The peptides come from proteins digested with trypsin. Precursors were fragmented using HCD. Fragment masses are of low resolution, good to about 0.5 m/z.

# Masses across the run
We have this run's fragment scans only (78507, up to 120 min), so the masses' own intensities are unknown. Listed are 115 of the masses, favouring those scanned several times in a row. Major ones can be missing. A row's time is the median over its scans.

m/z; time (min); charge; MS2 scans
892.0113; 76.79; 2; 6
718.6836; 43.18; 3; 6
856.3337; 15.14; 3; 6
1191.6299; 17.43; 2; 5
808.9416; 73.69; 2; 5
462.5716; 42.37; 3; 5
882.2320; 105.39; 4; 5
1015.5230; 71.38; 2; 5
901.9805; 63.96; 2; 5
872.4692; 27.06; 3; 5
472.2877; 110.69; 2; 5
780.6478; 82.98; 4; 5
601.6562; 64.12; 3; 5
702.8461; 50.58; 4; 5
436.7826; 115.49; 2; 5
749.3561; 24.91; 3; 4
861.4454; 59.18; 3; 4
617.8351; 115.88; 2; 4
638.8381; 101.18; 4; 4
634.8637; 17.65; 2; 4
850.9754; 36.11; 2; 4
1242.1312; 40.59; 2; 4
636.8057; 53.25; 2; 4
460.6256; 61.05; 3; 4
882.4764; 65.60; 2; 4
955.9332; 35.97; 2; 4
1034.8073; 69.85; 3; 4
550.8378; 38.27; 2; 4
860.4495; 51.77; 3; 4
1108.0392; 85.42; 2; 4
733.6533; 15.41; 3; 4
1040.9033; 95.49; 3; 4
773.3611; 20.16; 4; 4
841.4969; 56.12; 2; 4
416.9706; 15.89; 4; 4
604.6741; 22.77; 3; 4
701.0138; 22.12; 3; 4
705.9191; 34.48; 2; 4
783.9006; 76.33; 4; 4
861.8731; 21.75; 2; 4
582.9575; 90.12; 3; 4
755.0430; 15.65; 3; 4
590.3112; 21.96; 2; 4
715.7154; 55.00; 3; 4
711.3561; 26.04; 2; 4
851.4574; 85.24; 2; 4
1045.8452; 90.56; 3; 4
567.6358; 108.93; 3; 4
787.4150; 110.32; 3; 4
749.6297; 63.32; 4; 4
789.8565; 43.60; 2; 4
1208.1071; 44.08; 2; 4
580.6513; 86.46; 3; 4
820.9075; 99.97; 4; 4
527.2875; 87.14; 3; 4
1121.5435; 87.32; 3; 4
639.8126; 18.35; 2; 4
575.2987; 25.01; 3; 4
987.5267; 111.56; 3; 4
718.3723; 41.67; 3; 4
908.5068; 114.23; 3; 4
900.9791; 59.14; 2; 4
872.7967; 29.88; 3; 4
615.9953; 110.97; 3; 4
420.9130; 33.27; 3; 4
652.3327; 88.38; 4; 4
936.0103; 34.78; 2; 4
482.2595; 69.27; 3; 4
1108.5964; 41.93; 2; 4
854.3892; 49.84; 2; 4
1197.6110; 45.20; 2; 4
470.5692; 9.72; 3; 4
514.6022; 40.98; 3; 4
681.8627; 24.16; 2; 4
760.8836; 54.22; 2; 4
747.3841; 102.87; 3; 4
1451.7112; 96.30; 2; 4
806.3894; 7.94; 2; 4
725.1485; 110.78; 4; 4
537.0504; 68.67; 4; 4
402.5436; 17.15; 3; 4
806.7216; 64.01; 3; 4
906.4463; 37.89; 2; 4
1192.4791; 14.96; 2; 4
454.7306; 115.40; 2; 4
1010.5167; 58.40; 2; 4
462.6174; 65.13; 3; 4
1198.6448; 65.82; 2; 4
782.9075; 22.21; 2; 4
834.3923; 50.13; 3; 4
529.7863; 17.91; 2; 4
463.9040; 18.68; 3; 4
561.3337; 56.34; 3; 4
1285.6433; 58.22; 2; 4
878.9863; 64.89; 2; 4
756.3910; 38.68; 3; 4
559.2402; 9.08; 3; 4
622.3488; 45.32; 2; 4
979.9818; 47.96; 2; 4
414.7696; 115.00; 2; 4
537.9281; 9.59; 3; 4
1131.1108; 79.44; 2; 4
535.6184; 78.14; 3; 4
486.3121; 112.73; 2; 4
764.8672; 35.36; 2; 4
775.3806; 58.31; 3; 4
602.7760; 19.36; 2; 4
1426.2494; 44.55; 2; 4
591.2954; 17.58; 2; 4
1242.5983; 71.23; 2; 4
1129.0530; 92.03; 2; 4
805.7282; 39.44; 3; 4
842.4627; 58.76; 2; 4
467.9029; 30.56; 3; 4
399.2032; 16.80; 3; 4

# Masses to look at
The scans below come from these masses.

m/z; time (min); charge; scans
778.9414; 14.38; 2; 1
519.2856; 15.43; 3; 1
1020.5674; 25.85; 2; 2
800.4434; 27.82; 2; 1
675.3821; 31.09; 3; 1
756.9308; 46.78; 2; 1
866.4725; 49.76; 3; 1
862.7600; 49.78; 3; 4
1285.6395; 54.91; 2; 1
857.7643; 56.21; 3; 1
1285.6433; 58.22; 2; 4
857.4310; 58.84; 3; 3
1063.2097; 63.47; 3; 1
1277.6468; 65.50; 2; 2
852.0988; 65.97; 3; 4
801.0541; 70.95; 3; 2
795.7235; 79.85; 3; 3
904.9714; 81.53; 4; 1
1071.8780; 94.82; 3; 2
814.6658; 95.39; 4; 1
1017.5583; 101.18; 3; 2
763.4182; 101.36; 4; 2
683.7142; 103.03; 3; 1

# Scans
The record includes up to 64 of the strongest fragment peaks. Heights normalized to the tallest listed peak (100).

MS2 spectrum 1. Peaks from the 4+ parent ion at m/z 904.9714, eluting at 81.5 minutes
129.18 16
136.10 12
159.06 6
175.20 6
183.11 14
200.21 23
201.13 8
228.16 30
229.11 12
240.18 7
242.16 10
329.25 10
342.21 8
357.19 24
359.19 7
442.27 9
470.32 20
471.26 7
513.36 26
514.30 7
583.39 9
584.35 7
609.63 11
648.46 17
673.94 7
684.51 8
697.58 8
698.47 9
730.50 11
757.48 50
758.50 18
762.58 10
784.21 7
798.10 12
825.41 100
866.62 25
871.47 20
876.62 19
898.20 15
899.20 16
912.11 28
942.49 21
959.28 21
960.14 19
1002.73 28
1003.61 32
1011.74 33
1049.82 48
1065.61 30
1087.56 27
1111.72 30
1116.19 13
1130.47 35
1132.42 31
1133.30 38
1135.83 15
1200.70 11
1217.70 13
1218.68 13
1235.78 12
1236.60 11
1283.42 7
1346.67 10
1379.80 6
Labelled peaks: nothing assigned
Suggested sequence: no peptide assigned

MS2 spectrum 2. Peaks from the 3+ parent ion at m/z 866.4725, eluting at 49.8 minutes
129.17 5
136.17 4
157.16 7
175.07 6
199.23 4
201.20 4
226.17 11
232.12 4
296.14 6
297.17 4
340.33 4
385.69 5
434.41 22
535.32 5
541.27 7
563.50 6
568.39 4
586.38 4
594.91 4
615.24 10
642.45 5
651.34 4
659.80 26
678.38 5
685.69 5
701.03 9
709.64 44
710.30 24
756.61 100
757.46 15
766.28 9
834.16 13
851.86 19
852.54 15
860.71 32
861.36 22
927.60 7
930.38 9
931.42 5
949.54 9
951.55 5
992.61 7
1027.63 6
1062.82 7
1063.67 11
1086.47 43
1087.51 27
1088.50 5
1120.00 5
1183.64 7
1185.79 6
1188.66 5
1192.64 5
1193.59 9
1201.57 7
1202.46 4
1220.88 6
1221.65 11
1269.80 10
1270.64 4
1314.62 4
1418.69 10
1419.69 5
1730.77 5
Labelled peaks: nothing assigned
Suggested sequence: unassigned

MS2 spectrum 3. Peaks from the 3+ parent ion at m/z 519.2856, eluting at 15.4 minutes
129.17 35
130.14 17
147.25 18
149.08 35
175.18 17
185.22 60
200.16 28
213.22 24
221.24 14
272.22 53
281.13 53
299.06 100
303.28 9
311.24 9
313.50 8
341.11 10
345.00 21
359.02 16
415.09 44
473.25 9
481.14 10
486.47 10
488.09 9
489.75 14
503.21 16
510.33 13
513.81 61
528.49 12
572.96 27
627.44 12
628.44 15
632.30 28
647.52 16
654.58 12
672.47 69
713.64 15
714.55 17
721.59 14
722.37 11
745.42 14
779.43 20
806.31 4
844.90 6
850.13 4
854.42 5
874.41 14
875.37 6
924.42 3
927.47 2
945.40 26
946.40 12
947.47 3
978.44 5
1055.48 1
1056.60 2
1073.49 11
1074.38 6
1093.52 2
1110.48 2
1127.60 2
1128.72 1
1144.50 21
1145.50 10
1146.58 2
Labelled peaks: 303.28 y(2), 503.21 y(4), 632.30 y(5), 745.42 y(6), 874.41 y(7), 945.40 y(8), 473.25 y(8)(2+), 1073.49 y(9), 1144.50 y(10), 572.96 y(10)(2+), 672.47 y(12)(2+), 213.22 b(2), 924.42 b(9), 627.44 b(12)(2+), 129.17 y(1)-18, 927.47 y(8)-18, 185.22 a(2), 875.37 y(7) M+1, 946.40 y(8) M+1, 1074.38 y(9) M+1, 1145.50 y(10) M+1
Suggested sequence: IVAQAQAEIEAERK 99%

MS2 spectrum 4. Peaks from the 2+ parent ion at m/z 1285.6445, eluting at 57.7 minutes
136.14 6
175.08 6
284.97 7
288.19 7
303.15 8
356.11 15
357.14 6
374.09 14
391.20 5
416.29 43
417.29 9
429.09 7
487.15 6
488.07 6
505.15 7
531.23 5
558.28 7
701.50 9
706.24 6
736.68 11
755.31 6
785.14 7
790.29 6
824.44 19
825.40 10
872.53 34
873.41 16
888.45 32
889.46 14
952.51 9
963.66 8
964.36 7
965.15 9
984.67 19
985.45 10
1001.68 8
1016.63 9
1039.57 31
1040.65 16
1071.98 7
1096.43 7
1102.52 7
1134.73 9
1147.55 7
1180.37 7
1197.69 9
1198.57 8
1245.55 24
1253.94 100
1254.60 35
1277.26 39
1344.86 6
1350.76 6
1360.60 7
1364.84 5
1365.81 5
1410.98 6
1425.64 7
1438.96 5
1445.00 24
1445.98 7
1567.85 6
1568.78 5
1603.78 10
Labelled peaks: 416.29 y(3), 531.23 y(4), 888.45 y(7), 1016.63 y(8), 1147.55 y(9), 1360.60 y(11), 1603.78 y(13), 374.09 b(4), 505.15 b(5), 356.11 b(4)-18, 487.15 b(5)-18, 488.07 b(5)-17, 303.15 y(2) or b(3), 1134.73 y(19)(2+) or b(20)(2+), 417.29 y(3) M+1, 889.46 y(7) M+1
Suggested sequence: NSTAMLTTFNEVNMKPIM(ox)DLRK 85% or NSTAMLTTFNEVNM(ox)KPIMDLRK 15%

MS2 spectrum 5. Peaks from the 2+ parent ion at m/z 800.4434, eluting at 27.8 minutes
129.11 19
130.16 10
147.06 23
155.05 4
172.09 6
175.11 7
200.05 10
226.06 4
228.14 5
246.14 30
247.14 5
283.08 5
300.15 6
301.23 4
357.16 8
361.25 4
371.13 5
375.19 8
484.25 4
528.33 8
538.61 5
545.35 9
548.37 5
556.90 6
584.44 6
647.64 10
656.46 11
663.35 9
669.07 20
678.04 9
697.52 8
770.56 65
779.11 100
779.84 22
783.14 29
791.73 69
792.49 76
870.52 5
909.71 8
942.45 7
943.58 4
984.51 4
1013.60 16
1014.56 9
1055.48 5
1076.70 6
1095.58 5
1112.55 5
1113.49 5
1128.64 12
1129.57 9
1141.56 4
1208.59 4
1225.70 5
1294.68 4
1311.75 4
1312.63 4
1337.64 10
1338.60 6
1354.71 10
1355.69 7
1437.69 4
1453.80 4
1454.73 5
Labelled peaks: 147.06 y(1), 246.14 y(2), 375.19 y(3), 545.35 y(5), 942.45 y(9), 1013.60 y(10), 1128.64 y(11), 200.05 b(2), 984.51 b(9), 1055.48 b(10), 1112.55 b(11), 1225.70 b(12), 1354.71 b(13), 678.04 b(13)(2+), 129.11 y(1)-18, 228.14 y(2)-18, 357.16 y(3)-18, 528.33 y(5)-17, 1454.73 y(14)-17, 283.08 b(3)-18, 1095.58 b(11)-17, 1208.59 b(12)-17, 1337.64 b(13)-17, 172.09 a(2), 791.73 parent-18(2+), 943.58 y(9) M+1, 1014.56 y(10) M+1, 1113.49 b(11) M+1, 1129.57 y(11) M+1, 1338.60 b(13)-17 M+1, 1355.69 b(13) M+1
Suggested sequence: QATK(carb)DAGRIAGLEVK 75% or (carb)-QATKDAGRIAGLEVK 10%

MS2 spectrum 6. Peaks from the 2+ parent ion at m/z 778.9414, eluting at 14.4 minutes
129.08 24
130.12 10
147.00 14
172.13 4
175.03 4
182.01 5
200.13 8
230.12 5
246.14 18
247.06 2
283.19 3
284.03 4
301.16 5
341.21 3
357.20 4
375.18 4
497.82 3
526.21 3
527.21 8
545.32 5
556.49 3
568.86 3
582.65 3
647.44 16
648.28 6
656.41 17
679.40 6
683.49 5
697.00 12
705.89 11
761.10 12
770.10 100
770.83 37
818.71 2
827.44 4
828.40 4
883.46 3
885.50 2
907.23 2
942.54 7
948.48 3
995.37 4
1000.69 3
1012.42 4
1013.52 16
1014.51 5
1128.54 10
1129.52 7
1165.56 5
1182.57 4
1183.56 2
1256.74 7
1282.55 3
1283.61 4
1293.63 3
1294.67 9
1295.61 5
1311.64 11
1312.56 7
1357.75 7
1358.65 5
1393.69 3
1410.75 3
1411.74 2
Labelled peaks: 147.00 y(1), 246.14 y(2), 375.18 y(3), 545.32 y(5), 885.50 y(8), 942.54 y(9), 1013.52 y(10), 1128.54 y(11), 1256.74 y(12), 1357.75 y(13), 679.40 y(13)(2+), 200.13 b(2), 301.16 b(3), 828.40 b(8), 1012.42 b(10), 1182.57 b(12), 1311.64 b(13), 656.41 b(13)(2+), 129.08 y(1)-18, 357.20 y(3)-18, 182.01 b(2)-18, 283.19 b(3)-18, 284.03 b(3)-17, 526.21 b(5)-18, 527.21 b(5)-17, 1165.56 b(12)-17, 1293.63 b(13)-18, 1294.67 b(13)-17, 647.44 b(13)-18(2+), 1393.69 b(14)-17, 697.00 b(14)-18(2+), 172.13 a(2), 705.89 b(14)(2+) or y(14)-18(2+), 770.10 parent-18(2+), 770.83 parent-17(2+), 1014.51 y(10) M+1, 1129.52 y(11) M+1, 1183.56 b(12) M+1, 1295.61 b(13)-17 M+1, 1312.56 b(13) M+1, 1358.65 y(13) M+1
Suggested sequence: QATKDAGRIAGLEVK 99%

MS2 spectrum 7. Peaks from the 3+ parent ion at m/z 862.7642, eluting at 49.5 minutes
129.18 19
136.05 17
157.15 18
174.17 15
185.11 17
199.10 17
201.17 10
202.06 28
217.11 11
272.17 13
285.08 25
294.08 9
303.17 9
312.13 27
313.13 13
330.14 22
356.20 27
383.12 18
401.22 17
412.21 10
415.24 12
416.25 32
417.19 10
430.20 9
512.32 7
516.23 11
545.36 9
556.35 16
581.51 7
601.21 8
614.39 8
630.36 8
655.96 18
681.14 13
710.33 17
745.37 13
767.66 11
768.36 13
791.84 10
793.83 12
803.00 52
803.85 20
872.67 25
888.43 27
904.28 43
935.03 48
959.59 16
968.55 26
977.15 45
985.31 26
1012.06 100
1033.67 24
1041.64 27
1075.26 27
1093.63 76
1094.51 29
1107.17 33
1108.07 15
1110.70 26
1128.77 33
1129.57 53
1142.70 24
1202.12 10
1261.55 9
Labelled peaks: 416.25 y(3), 888.43 y(7), 1261.55 y(10), 681.14 y(11)(2+), 745.37 y(12)(2+), 977.15 y(16)(2+), 1033.67 y(17)(2+), 1107.17 y(18)(2+), 202.06 b(2), 1129.57 y(9)-18, 185.11 b(2)-17, 356.20 b(4)-18, 174.17 a(2), 285.08 b(3)-18 or y(2)-18, 303.17 y(2) or b(3), 1142.70 y(19)(2+) or b(20)(2+), 417.19 y(3) M+1
Suggested sequence: NSTAM(ox)LTTFNEVNMKPIM(ox)DLRK 70% or NSTAM(ox)LTTFNEVNM(ox)KPIMDLRK 25%

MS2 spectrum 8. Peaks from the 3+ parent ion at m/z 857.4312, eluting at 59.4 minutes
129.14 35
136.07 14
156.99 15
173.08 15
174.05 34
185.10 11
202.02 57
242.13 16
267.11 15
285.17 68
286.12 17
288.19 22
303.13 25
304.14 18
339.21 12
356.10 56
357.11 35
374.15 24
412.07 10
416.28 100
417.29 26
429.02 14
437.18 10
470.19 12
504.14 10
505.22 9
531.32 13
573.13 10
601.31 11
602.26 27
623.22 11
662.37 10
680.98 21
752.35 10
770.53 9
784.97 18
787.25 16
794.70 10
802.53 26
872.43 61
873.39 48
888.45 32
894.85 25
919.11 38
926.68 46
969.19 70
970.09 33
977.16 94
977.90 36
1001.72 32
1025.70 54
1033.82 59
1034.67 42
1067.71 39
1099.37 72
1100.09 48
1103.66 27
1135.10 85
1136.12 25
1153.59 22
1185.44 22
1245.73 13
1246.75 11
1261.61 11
Same neutral mass as scan 4, in a different charge state, but 2 min later. A modification may sit on another residue here, which would move the fragments between the two sites. The peaks in common include that scan's b(4), y(3) and y(4).
Labelled peaks: 416.28 y(3), 531.32 y(4), 662.37 y(5), 872.43 y(7), 1261.61 y(10), 680.98 y(11)(2+), 802.53 y(13)(2+), 926.68 y(15)(2+), 977.16 y(16)(2+), 1033.82 y(17)(2+), 1099.37 y(18)(2+), 1185.44 y(20)(2+), 202.02 b(2), 374.15 b(4), 129.14 y(1)-18, 185.10 b(2)-17, 356.10 b(4)-18, 601.31 b(6)-17, 174.05 a(2), 285.17 y(2)-18 or b(3)-18, 303.13 y(2) or b(3), 417.29 y(3) M+1
Suggested sequence: NSTAMLTTFNEVNM(ox)KPIMDLRK 80% or NSTAMLTTFNEVNMKPIM(ox)DLRK 15%

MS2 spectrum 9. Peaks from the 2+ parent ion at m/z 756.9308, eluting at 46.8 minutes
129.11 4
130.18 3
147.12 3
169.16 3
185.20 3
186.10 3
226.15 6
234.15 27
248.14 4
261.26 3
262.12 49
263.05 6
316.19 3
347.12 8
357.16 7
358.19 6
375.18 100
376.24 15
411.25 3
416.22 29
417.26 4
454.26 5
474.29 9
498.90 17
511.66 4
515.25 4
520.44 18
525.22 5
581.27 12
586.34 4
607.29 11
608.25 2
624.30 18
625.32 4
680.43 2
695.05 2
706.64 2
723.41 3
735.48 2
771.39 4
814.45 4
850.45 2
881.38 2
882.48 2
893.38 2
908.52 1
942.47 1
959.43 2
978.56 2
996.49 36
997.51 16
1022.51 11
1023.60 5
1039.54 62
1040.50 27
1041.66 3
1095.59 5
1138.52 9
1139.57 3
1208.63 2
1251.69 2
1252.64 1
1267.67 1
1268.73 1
Labelled peaks: 147.12 y(1), 248.14 y(2), 416.22 y(4), 515.25 y(5), 586.34 y(6), 814.45 y(8), 1039.54 y(10), 520.44 y(10)(2+), 1138.52 y(11), 262.12 b(2), 375.18 b(3), 474.29 b(4), 129.11 y(1)-18, 1022.51 y(10)-17, 357.16 b(3)-18, 624.30 b(12)-18(2+), 234.15 a(2), 347.12 a(3), 376.24 b(3) M+1, 417.26 y(4) M+1, 1023.60 y(10)-17 M+1, 1040.50 y(10) M+1, 1139.57 y(11) M+1
Suggested sequence: NFLVPQGK(carb)AVPATK 90%

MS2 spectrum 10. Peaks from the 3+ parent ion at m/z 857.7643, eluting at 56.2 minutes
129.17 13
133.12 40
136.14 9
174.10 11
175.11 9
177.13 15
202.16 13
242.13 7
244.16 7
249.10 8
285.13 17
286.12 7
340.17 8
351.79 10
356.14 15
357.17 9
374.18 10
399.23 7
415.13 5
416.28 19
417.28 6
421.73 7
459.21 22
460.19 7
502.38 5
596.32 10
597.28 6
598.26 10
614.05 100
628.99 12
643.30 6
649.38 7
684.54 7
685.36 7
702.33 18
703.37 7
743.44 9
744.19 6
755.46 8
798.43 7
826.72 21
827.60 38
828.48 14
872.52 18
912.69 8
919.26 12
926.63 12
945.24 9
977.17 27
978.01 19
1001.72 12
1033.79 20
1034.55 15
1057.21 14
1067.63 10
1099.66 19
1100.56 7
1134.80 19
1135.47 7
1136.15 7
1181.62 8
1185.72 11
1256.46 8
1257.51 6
Labelled peaks: 416.28 y(3), 872.52 y(7), 926.63 y(15)(2+), 977.17 y(16)(2+), 1033.79 y(17)(2+), 202.16 b(2), 374.18 b(4), 129.17 y(1)-18, 399.23 y(3)-17, 356.14 b(4)-18, 702.33 b(7)-17, 174.10 a(2), 285.13 b(3)-18 or y(2)-18, 1134.80 y(19)(2+) or b(20)(2+), 417.28 y(3) M+1
Suggested sequence: NSTAMLTTFNEVNM(ox)KPIMDLRK at M+1 70% or NSTAMLTTFNEVN(deam)M(ox)KPIMDLRK 5% or NSTAMLTTFN(deam)EVNM(ox)KPIMDLRK 5%

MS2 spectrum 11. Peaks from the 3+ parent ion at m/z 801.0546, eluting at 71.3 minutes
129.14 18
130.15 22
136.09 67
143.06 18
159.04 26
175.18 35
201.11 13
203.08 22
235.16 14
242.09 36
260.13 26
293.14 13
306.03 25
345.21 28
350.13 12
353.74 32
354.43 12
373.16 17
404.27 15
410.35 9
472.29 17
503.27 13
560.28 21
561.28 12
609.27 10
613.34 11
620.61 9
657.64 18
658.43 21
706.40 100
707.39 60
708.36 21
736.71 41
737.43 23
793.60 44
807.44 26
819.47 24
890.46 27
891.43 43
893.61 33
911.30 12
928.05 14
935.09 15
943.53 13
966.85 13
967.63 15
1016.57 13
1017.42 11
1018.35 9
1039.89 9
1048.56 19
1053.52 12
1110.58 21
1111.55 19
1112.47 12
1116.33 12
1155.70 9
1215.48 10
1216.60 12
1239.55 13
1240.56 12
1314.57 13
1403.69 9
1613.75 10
Labelled peaks: 404.27 y(3), 260.13 y(4)(2+), 345.21 y(6)(2+), 609.27 y(10)(2+), 1314.57 y(11), 657.64 y(11)(2+), 736.71 y(13)(2+), 793.60 y(14)(2+), 893.61 y(16)(2+), 966.85 y(17)(2+), 1048.56 y(18)(2+), 306.03 b(3), 129.14 y(1)-18, 130.15 y(1)-17, 136.09 Imm-Y
Suggested sequence: TGFYM(ox)SLIGTPDEQRVADAWK 99%

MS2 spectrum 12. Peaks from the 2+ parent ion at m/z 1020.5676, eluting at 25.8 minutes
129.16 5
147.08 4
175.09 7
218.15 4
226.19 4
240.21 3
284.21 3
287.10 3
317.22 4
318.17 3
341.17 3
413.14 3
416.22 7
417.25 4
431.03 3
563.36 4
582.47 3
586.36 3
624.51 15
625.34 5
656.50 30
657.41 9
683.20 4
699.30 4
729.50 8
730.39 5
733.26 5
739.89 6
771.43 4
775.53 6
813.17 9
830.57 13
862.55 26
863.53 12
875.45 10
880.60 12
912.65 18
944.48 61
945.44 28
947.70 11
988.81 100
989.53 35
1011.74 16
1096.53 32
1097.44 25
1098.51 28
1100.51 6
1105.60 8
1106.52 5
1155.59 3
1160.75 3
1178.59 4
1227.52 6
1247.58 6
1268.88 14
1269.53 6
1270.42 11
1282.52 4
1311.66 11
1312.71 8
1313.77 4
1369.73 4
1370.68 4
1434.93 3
Labelled peaks: 147.08 y(1), 218.15 y(2), 317.22 y(3), 416.22 y(4), 563.36 y(5), 733.26 y(7), 341.17 b(4), 862.55 b(8), 1105.60 b(10), 813.17 b(15)(2+), 1160.75 y(11)-18, 729.50 b(7)-18, 947.70 b(18)(2+) or y(17)-18(2+), 1011.74 parent-18(2+), 863.53 b(8) M+1, 1106.52 b(10) M+1
Suggested sequence: AGIVHRLDKDTTGLM(ox)VVAK 90%

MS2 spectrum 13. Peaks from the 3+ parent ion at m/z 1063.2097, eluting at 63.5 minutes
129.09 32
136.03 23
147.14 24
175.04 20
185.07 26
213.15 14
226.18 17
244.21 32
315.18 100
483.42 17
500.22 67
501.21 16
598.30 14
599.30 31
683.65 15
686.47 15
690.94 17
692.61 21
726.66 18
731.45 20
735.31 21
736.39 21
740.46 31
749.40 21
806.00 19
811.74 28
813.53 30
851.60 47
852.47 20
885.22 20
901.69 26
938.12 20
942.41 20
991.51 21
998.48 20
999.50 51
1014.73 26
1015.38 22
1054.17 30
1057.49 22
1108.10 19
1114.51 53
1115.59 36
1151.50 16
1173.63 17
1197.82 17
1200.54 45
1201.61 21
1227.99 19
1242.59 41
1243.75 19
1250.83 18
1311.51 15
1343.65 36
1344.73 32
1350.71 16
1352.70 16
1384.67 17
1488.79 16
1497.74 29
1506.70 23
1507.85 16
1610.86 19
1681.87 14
Labelled peaks: nothing assigned
Suggested sequence: unidentified

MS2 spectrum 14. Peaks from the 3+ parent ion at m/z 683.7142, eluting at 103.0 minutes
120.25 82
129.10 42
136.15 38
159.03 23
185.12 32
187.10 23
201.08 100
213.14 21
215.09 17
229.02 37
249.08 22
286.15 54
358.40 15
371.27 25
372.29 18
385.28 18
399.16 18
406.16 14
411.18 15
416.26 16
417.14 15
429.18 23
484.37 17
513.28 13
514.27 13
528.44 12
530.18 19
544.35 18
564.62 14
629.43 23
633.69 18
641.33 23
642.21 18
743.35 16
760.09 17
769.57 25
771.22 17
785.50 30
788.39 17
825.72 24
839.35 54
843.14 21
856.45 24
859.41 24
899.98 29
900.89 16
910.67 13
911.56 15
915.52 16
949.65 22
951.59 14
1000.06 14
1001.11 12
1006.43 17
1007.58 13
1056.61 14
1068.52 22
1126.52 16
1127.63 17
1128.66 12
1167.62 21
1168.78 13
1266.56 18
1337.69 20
Labelled peaks: 839.35 y(7), 1068.52 y(9), 1167.62 y(10), 1266.56 y(11), 633.69 y(11)(2+), 1337.69 y(12), 769.57 y(14)(2+), 513.28 y(14)(3+), 229.02 b(2), 286.15 b(3), 399.16 b(4), 785.50 b(15)(2+), 129.10 y(1)-18, 187.10 y(2)-17, 201.08 a(2), 484.37 y(8)(2+) or a(5), 120.25 Imm-F, 1168.78 y(10) M+1
Suggested sequence: DLGILTVAVVTKPFN(deam)FEGK 90%

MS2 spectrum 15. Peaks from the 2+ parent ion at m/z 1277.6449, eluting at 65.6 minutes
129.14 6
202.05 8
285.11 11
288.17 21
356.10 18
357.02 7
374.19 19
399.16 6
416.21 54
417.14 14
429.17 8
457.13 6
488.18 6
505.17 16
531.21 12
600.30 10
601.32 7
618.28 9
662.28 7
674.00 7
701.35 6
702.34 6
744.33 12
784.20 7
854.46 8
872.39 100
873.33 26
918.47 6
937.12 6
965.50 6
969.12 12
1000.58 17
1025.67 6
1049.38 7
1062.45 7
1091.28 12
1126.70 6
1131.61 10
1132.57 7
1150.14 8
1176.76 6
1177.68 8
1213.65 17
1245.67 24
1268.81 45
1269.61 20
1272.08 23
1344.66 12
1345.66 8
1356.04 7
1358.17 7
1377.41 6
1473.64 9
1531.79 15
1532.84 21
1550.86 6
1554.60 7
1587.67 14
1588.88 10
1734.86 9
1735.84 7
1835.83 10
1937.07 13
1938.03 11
Relative to scan 4, this peptide measures about 16.00 Da lighter. Shared peaks include scan 4's b(4), b(5), y(3) and y(4). Shifted by that mass: scan 4's y(7) to 872.39, y(8) to 1000.58, y(9) to 1131.61, y(11) to 1344.66, y(13) to 1587.67.
Labelled peaks: 416.21 y(3), 531.21 y(4), 662.28 y(5), 872.39 y(7), 1000.58 y(8), 1131.61 y(9), 1245.67 y(10), 1344.66 y(11), 1473.64 y(12), 1587.67 y(13), 1734.86 y(14), 1835.83 y(15), 918.47 y(15)(2+), 1937.07 y(16), 969.12 y(16)(2+), 1025.67 y(17)(2+), 1091.28 y(18)(2+), 202.05 b(2), 374.19 b(4), 505.17 b(5), 618.28 b(6), 1554.60 b(14), 129.14 y(1)-18, 399.16 y(3)-17, 854.46 y(7)-18, 356.10 b(4)-18, 488.18 b(5)-17, 600.30 b(6)-18, 701.35 b(7)-18, 285.11 b(3)-18 or y(2)-18, 1268.81 parent-18(2+), 417.14 y(3) M+1, 873.33 y(7) M+1, 1132.57 y(9) M+1, 1345.66 y(11) M+1, 1735.84 y(14) M+1, 1938.03 y(16) M+1
Suggested sequence: NSTAMLTTFNEVNMKPIMDLRK 99%

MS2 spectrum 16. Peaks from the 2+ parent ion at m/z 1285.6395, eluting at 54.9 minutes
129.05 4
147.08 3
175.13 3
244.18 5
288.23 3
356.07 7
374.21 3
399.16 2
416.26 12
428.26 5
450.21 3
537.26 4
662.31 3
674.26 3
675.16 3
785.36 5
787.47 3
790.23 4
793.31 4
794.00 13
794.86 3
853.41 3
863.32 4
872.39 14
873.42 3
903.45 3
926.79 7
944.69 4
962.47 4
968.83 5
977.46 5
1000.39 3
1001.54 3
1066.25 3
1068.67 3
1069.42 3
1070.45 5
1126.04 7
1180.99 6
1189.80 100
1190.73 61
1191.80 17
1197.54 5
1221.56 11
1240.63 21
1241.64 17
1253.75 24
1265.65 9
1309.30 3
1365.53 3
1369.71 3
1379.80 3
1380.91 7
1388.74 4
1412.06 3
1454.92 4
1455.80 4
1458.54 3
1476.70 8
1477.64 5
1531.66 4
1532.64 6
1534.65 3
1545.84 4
Against scan 15, this peptide measures about 15.99 Da heavier. Shared peaks include that scan's b(4), y(3), y(5) and y(7).
Labelled peaks: 147.08 y(1), 416.26 y(3), 662.31 y(5), 872.39 y(7), 374.21 b(4), 129.05 y(1)-18, 356.07 b(4)-18, 1069.42 a(10), 873.42 y(7) M+1
Suggested sequence: NSTAM(ox)LTTFNEVNMKPIMDLRK 65% or NSTAMLTTFNEVNM(ox)KPIMDLRK 25%

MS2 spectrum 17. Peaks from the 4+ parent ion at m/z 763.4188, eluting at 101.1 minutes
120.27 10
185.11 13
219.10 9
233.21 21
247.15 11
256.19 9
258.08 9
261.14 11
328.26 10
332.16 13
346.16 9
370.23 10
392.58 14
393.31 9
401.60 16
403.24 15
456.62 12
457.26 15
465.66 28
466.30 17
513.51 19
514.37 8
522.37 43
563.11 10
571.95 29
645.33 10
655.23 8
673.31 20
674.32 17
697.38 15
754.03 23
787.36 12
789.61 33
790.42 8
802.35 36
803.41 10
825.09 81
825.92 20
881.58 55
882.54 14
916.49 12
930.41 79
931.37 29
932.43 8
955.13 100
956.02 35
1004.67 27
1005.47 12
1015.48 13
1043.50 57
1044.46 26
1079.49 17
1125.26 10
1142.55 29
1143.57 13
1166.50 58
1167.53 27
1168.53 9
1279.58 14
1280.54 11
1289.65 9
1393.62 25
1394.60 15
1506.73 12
Labelled peaks: 346.16 y(3), 674.32 y(6), 787.36 y(7), 916.49 y(8), 1079.49 y(9), 1166.50 y(10), 1279.58 y(11), 1393.62 y(12), 697.38 y(12)(2+), 1506.73 y(13), 754.03 y(13)(2+), 789.61 y(14)(2+), 825.09 y(15)(2+), 881.58 y(16)(2+), 955.13 y(17)(2+), 1004.67 y(18)(2+), 1125.26 y(20)(2+), 258.08 b(2), 673.31 b(6), 802.35 b(7), 401.60 b(7)(2+), 930.41 b(8), 465.66 b(8)(2+), 1043.50 b(9), 522.37 b(9)(2+), 1142.55 b(10), 571.95 b(10)(2+), 1289.65 b(11), 457.26 y(4)-18, 655.23 b(6)-18, 1015.48 a(9), 328.26 y(3)-18 or b(6)-18(2+), 645.33 b(11)(2+) or a(6), 803.41 b(7) M+1, 931.37 b(8) M+1, 1044.46 b(9) M+1, 1143.57 b(10) M+1, 1167.53 y(10) M+1, 1280.54 y(11) M+1, 1394.60 y(12) M+1
Suggested sequence: TRVTNTEQLVFIAALNISYELAQEKAK 99%

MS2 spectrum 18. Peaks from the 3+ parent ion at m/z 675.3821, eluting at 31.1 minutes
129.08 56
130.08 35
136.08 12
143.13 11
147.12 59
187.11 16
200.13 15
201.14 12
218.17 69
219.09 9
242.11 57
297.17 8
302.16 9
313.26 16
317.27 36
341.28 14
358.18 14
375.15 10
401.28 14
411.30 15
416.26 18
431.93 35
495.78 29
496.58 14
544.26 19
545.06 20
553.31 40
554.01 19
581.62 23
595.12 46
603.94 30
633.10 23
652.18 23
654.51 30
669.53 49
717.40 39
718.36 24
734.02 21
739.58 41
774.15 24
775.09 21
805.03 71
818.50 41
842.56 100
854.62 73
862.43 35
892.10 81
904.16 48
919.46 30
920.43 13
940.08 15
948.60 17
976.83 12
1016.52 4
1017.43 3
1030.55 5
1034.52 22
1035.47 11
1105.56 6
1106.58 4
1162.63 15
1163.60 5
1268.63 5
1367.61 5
Compared with scan 12, this peptide measures about 16.00 Da lighter. Recurring here: scan 12's b(4), b(8), b(10), y(1), y(2), y(3) and y(4). Moved by the same mass, divided by the ion's charge: that scan's b(15)(2+) to 805.03, y(7) to 717.40.
Labelled peaks: 147.12 y(1), 218.17 y(2), 317.27 y(3), 416.26 y(4), 717.40 y(7), 818.50 y(8), 919.46 y(9), 1034.52 y(10), 1162.63 y(11), 774.15 y(14)(2+), 842.56 y(15)(2+), 892.10 y(16)(2+), 948.60 y(17)(2+), 633.10 y(17)(3+), 129.08 b(2), 242.11 b(3), 341.28 b(4), 862.43 b(8), 431.93 b(8)(2+), 495.78 b(9)(2+), 1105.56 b(10), 553.31 b(10)(2+), 603.94 b(11)(2+), 654.51 b(12)(2+), 739.58 b(14)(2+), 805.03 b(15)(2+), 854.62 b(16)(2+), 904.16 b(17)(2+), 200.13 y(2)-18, 1016.52 y(10)-18, 544.26 b(10)-18(2+), 313.26 a(4), 595.12 y(16)(3+) or b(11)-18(2+), 669.53 parent-18(3+), 718.36 y(7) M+1, 920.43 y(9) M+1, 1017.43 y(10)-18 M+1, 1035.47 y(10) M+1, 1106.58 b(10) M+1, 1163.60 y(11) M+1
Suggested sequence: AGIVHRLDKDTTGLMVVAK 99%

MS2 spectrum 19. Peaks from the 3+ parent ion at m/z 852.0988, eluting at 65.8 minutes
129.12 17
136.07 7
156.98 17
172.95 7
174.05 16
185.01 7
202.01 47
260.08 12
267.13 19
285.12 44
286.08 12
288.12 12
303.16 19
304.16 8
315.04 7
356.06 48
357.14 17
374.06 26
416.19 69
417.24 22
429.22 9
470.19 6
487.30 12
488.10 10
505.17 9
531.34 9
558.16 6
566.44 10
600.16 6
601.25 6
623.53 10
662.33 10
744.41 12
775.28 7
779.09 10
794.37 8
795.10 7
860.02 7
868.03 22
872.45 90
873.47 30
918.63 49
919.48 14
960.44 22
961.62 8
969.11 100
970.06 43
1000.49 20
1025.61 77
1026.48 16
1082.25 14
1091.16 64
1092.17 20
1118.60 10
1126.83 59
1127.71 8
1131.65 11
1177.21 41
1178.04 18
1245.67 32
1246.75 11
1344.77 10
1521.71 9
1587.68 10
Same neutral mass as scan 15, in a different charge state and at about the same time. Shared peaks include scan 15's y(9), y(10), y(11), y(13), y(15)(2+), y(16)(2+), y(17)(2+) and y(18)(2+).
Labelled peaks: 303.16 y(2), 416.19 y(3), 531.34 y(4), 662.33 y(5), 775.28 y(6), 872.45 y(7), 1000.49 y(8), 1131.65 y(9), 566.44 y(9)(2+), 1245.67 y(10), 623.53 y(10)(2+), 1344.77 y(11), 1587.68 y(13), 794.37 y(13)(2+), 868.03 y(14)(2+), 918.63 y(15)(2+), 969.11 y(16)(2+), 1025.61 y(17)(2+), 1091.16 y(18)(2+), 1177.21 y(20)(2+), 202.01 b(2), 374.06 b(4), 505.17 b(5), 129.12 y(1)-18, 285.12 y(2)-18, 1082.25 y(18)-18(2+), 185.01 b(2)-17, 356.06 b(4)-18, 600.16 b(6)-18, 174.05 a(2), 960.44 y(16)-17(2+) or y(16)-18(2+), 1126.83 y(19)(2+) or b(20)(2+), 357.14 b(4)-18 M+1, 417.24 y(3) M+1, 873.47 y(7) M+1, 1246.75 y(10) M+1
Suggested sequence: NSTAMLTTFNEVNMKPIMDLRK 99%

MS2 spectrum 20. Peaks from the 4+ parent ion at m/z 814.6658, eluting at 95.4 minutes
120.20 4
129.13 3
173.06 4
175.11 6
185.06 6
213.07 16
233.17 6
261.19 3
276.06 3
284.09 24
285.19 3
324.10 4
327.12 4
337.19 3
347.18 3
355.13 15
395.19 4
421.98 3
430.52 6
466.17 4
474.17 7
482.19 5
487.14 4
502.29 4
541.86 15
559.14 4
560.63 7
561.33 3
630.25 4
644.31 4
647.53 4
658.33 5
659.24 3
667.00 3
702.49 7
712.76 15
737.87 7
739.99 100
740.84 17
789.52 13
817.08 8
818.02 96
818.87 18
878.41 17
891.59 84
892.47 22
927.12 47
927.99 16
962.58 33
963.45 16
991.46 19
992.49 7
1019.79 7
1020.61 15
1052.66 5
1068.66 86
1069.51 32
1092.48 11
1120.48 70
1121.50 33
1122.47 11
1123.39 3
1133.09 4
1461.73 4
Labelled peaks: 175.11 y(1), 541.86 y(8)(2+), 739.99 y(12)(2+), 789.52 y(13)(2+), 818.02 y(14)(2+), 891.59 y(15)(2+), 927.12 y(16)(2+), 962.58 y(17)(2+), 1068.66 y(19)(2+), 712.76 y(19)(3+), 1133.09 y(20)(2+), 644.31 b(6), 878.41 b(8), 991.46 b(9), 1120.48 b(10), 667.00 b(12)(2+), 702.49 b(13)(2+), 737.87 b(14)(2+), 1461.73 y(12)-17, 129.13 a(2), 1092.48 a(10), 120.20 Imm-F, 992.49 b(9) M+1, 1121.50 b(10) M+1
Suggested sequence: VGDK(ac)TTFSLEPDAAFGVPSPDLIQYFSRR 20% or (ac)-VGDKTTFSLEPDAAFGVPSPDLIQYFSRR 15%

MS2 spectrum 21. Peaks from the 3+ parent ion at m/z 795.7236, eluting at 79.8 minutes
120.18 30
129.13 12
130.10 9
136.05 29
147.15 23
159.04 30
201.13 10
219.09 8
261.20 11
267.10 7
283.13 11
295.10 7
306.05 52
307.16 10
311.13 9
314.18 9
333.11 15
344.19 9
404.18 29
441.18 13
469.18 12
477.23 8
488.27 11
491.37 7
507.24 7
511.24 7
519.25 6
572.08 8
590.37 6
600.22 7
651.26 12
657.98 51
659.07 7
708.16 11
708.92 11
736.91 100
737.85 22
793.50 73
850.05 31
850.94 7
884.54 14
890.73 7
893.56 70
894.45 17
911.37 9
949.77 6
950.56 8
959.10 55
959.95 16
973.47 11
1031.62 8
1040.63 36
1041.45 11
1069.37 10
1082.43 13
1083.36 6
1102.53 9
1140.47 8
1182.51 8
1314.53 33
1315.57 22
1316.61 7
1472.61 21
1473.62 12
Relative to scan 11, this peptide measures about 15.99 Da lighter. Recurring here: that scan's b(3), y(3), y(11), y(11)(2+), y(13)(2+), y(14)(2+) and y(16)(2+). Shifted by that mass, divided by the ion's charge: that scan's y(17)(2+) to 959.10, y(18)(2+) to 1040.63.
Labelled peaks: 147.15 y(1), 333.11 y(2), 404.18 y(3), 519.25 y(4), 590.37 y(5), 973.47 y(8), 1102.53 y(9), 1314.53 y(11), 657.98 y(11)(2+), 708.16 y(12)(2+), 1472.61 y(13), 736.91 y(13)(2+), 793.50 y(14)(2+), 850.05 y(15)(2+), 893.56 y(16)(2+), 959.10 y(17)(2+), 1040.63 y(18)(2+), 306.05 b(3), 469.18 b(4), 600.22 b(5), 344.19 b(6)(2+), 129.13 y(1)-18, 884.54 y(16)-18(2+), 949.77 y(17)-18(2+), 1031.62 y(18)-18(2+), 441.18 a(4), 120.18 Imm-F, 136.05 Imm-Y, 1315.57 y(11) M+1, 1473.62 y(13) M+1
Suggested sequence: TGFYMSLIGTPDEQRVADAWK 99%

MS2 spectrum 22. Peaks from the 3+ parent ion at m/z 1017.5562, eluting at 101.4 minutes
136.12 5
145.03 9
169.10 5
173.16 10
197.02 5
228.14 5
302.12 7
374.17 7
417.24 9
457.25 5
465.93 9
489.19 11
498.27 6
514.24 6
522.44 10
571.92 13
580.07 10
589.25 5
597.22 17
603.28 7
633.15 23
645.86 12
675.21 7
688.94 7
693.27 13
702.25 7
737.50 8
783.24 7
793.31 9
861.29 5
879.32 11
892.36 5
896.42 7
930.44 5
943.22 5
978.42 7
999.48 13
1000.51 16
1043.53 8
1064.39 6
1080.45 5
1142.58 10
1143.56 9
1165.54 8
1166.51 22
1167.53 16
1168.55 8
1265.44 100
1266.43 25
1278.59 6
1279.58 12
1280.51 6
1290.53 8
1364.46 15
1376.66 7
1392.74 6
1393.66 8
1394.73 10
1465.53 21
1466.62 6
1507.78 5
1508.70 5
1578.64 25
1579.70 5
Same neutral mass as scan 17, at another charge and at about the same time. Shared peaks include that scan's b(8)(2+), b(9), b(9)(2+), b(10), b(10)(2+), y(10), y(11) and y(12).
Labelled peaks: 603.28 y(5), 302.12 y(5)(2+), 1166.51 y(10), 1279.58 y(11), 1393.66 y(12), 930.44 b(8), 465.93 b(8)(2+), 1043.53 b(9), 522.44 b(9)(2+), 1142.58 b(10), 571.92 b(10)(2+), 737.50 b(13)(2+), 943.22 b(17)(2+), 457.25 y(4)-18, 1376.66 y(12)-17, 136.12 Imm-Y, 1167.53 y(10) M+1, 1280.51 y(11) M+1
Suggested sequence: TRVTNTEQLVFIAALNISYELAQEKAK 90%

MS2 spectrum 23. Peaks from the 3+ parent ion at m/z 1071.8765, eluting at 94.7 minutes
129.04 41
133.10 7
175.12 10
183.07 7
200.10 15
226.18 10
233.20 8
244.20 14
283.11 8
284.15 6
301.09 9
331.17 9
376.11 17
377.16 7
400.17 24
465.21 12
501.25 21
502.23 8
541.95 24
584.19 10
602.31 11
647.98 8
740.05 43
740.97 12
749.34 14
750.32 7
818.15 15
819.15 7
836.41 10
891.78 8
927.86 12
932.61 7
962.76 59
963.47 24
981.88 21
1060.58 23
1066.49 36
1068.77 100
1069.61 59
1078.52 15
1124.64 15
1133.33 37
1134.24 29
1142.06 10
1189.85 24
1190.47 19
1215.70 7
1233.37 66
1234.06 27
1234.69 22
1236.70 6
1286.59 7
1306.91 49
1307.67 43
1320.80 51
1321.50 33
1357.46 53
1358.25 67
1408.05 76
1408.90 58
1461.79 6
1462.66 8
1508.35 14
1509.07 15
Labelled peaks: 175.12 y(1), 331.17 y(2), 283.11 y(4)(2+), 541.95 y(8)(2+), 647.98 y(10)(2+), 740.05 y(12)(2+), 818.15 y(14)(2+), 891.78 y(15)(2+), 962.76 y(17)(2+), 1068.77 y(19)(2+), 1133.33 y(20)(2+), 1189.85 y(21)(2+), 1233.37 y(22)(2+), 1306.91 y(23)(2+), 1357.46 y(24)(2+), 1408.05 y(25)(2+), 981.88 y(26)(3+), 400.17 b(4), 501.25 b(5), 602.31 b(6), 749.34 b(7), 836.41 b(8), 1078.52 b(10), 1066.49 b(21)(2+), 1461.79 y(12)-17, 584.19 b(6)-18, 932.61 b(9)-17, 1060.58 b(10)-18, 1234.69 b(24)-18(2+), 129.04 a(2), 244.20 a(3), 502.23 b(5) M+1, 750.32 b(7) M+1
Suggested sequence: VGDKTTFSLEPDAAFGVPSPDLIQYFSRR 99%

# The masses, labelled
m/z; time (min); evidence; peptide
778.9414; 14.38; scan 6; QATKDAGRIAGLEVK
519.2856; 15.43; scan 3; IVAQAQAEIEAERK
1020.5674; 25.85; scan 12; AGIVHRLDKDTTGLM(ox)VVAK
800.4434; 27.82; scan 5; QATK(carb)DAGRIAGLEVK (site uncertain)
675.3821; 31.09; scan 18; AGIVHRLDKDTTGLMVVAK
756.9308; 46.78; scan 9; NFLVPQGK(carb)AVPATK
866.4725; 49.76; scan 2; unassigned
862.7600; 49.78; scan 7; NSTAM(ox)LTTFNEVNMKPIM(ox)DLRK (site uncertain)
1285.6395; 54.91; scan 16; NSTAM(ox)LTTFNEVNMKPIMDLRK (site uncertain)
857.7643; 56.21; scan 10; NSTAMLTTFNEVNM(ox)KPIMDLRK at M+1 (modification uncertain)
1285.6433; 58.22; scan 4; NSTAMLTTFNEVNMKPIM(ox)DLRK (site uncertain)
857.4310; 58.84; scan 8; NSTAMLTTFNEVNM(ox)KPIMDLRK (site uncertain)
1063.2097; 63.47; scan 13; unassigned
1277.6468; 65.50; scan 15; NSTAMLTTFNEVNMKPIMDLRK
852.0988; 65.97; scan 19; NSTAMLTTFNEVNMKPIMDLRK
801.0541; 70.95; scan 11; TGFYM(ox)SLIGTPDEQRVADAWK
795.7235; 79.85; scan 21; TGFYMSLIGTPDEQRVADAWK
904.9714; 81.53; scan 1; unassigned
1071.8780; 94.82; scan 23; VGDKTTFSLEPDAAFGVPSPDLIQYFSRR
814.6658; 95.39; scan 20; VGDK(ac)TTFSLEPDAAFGVPSPDLIQYFSRR (only a guess)
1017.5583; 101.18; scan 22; TRVTNTEQLVFIAALNISYELAQEKAK
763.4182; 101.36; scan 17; TRVTNTEQLVFIAALNISYELAQEKAK
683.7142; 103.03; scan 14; DLGILTVAVVTKPFN(deam)FEGK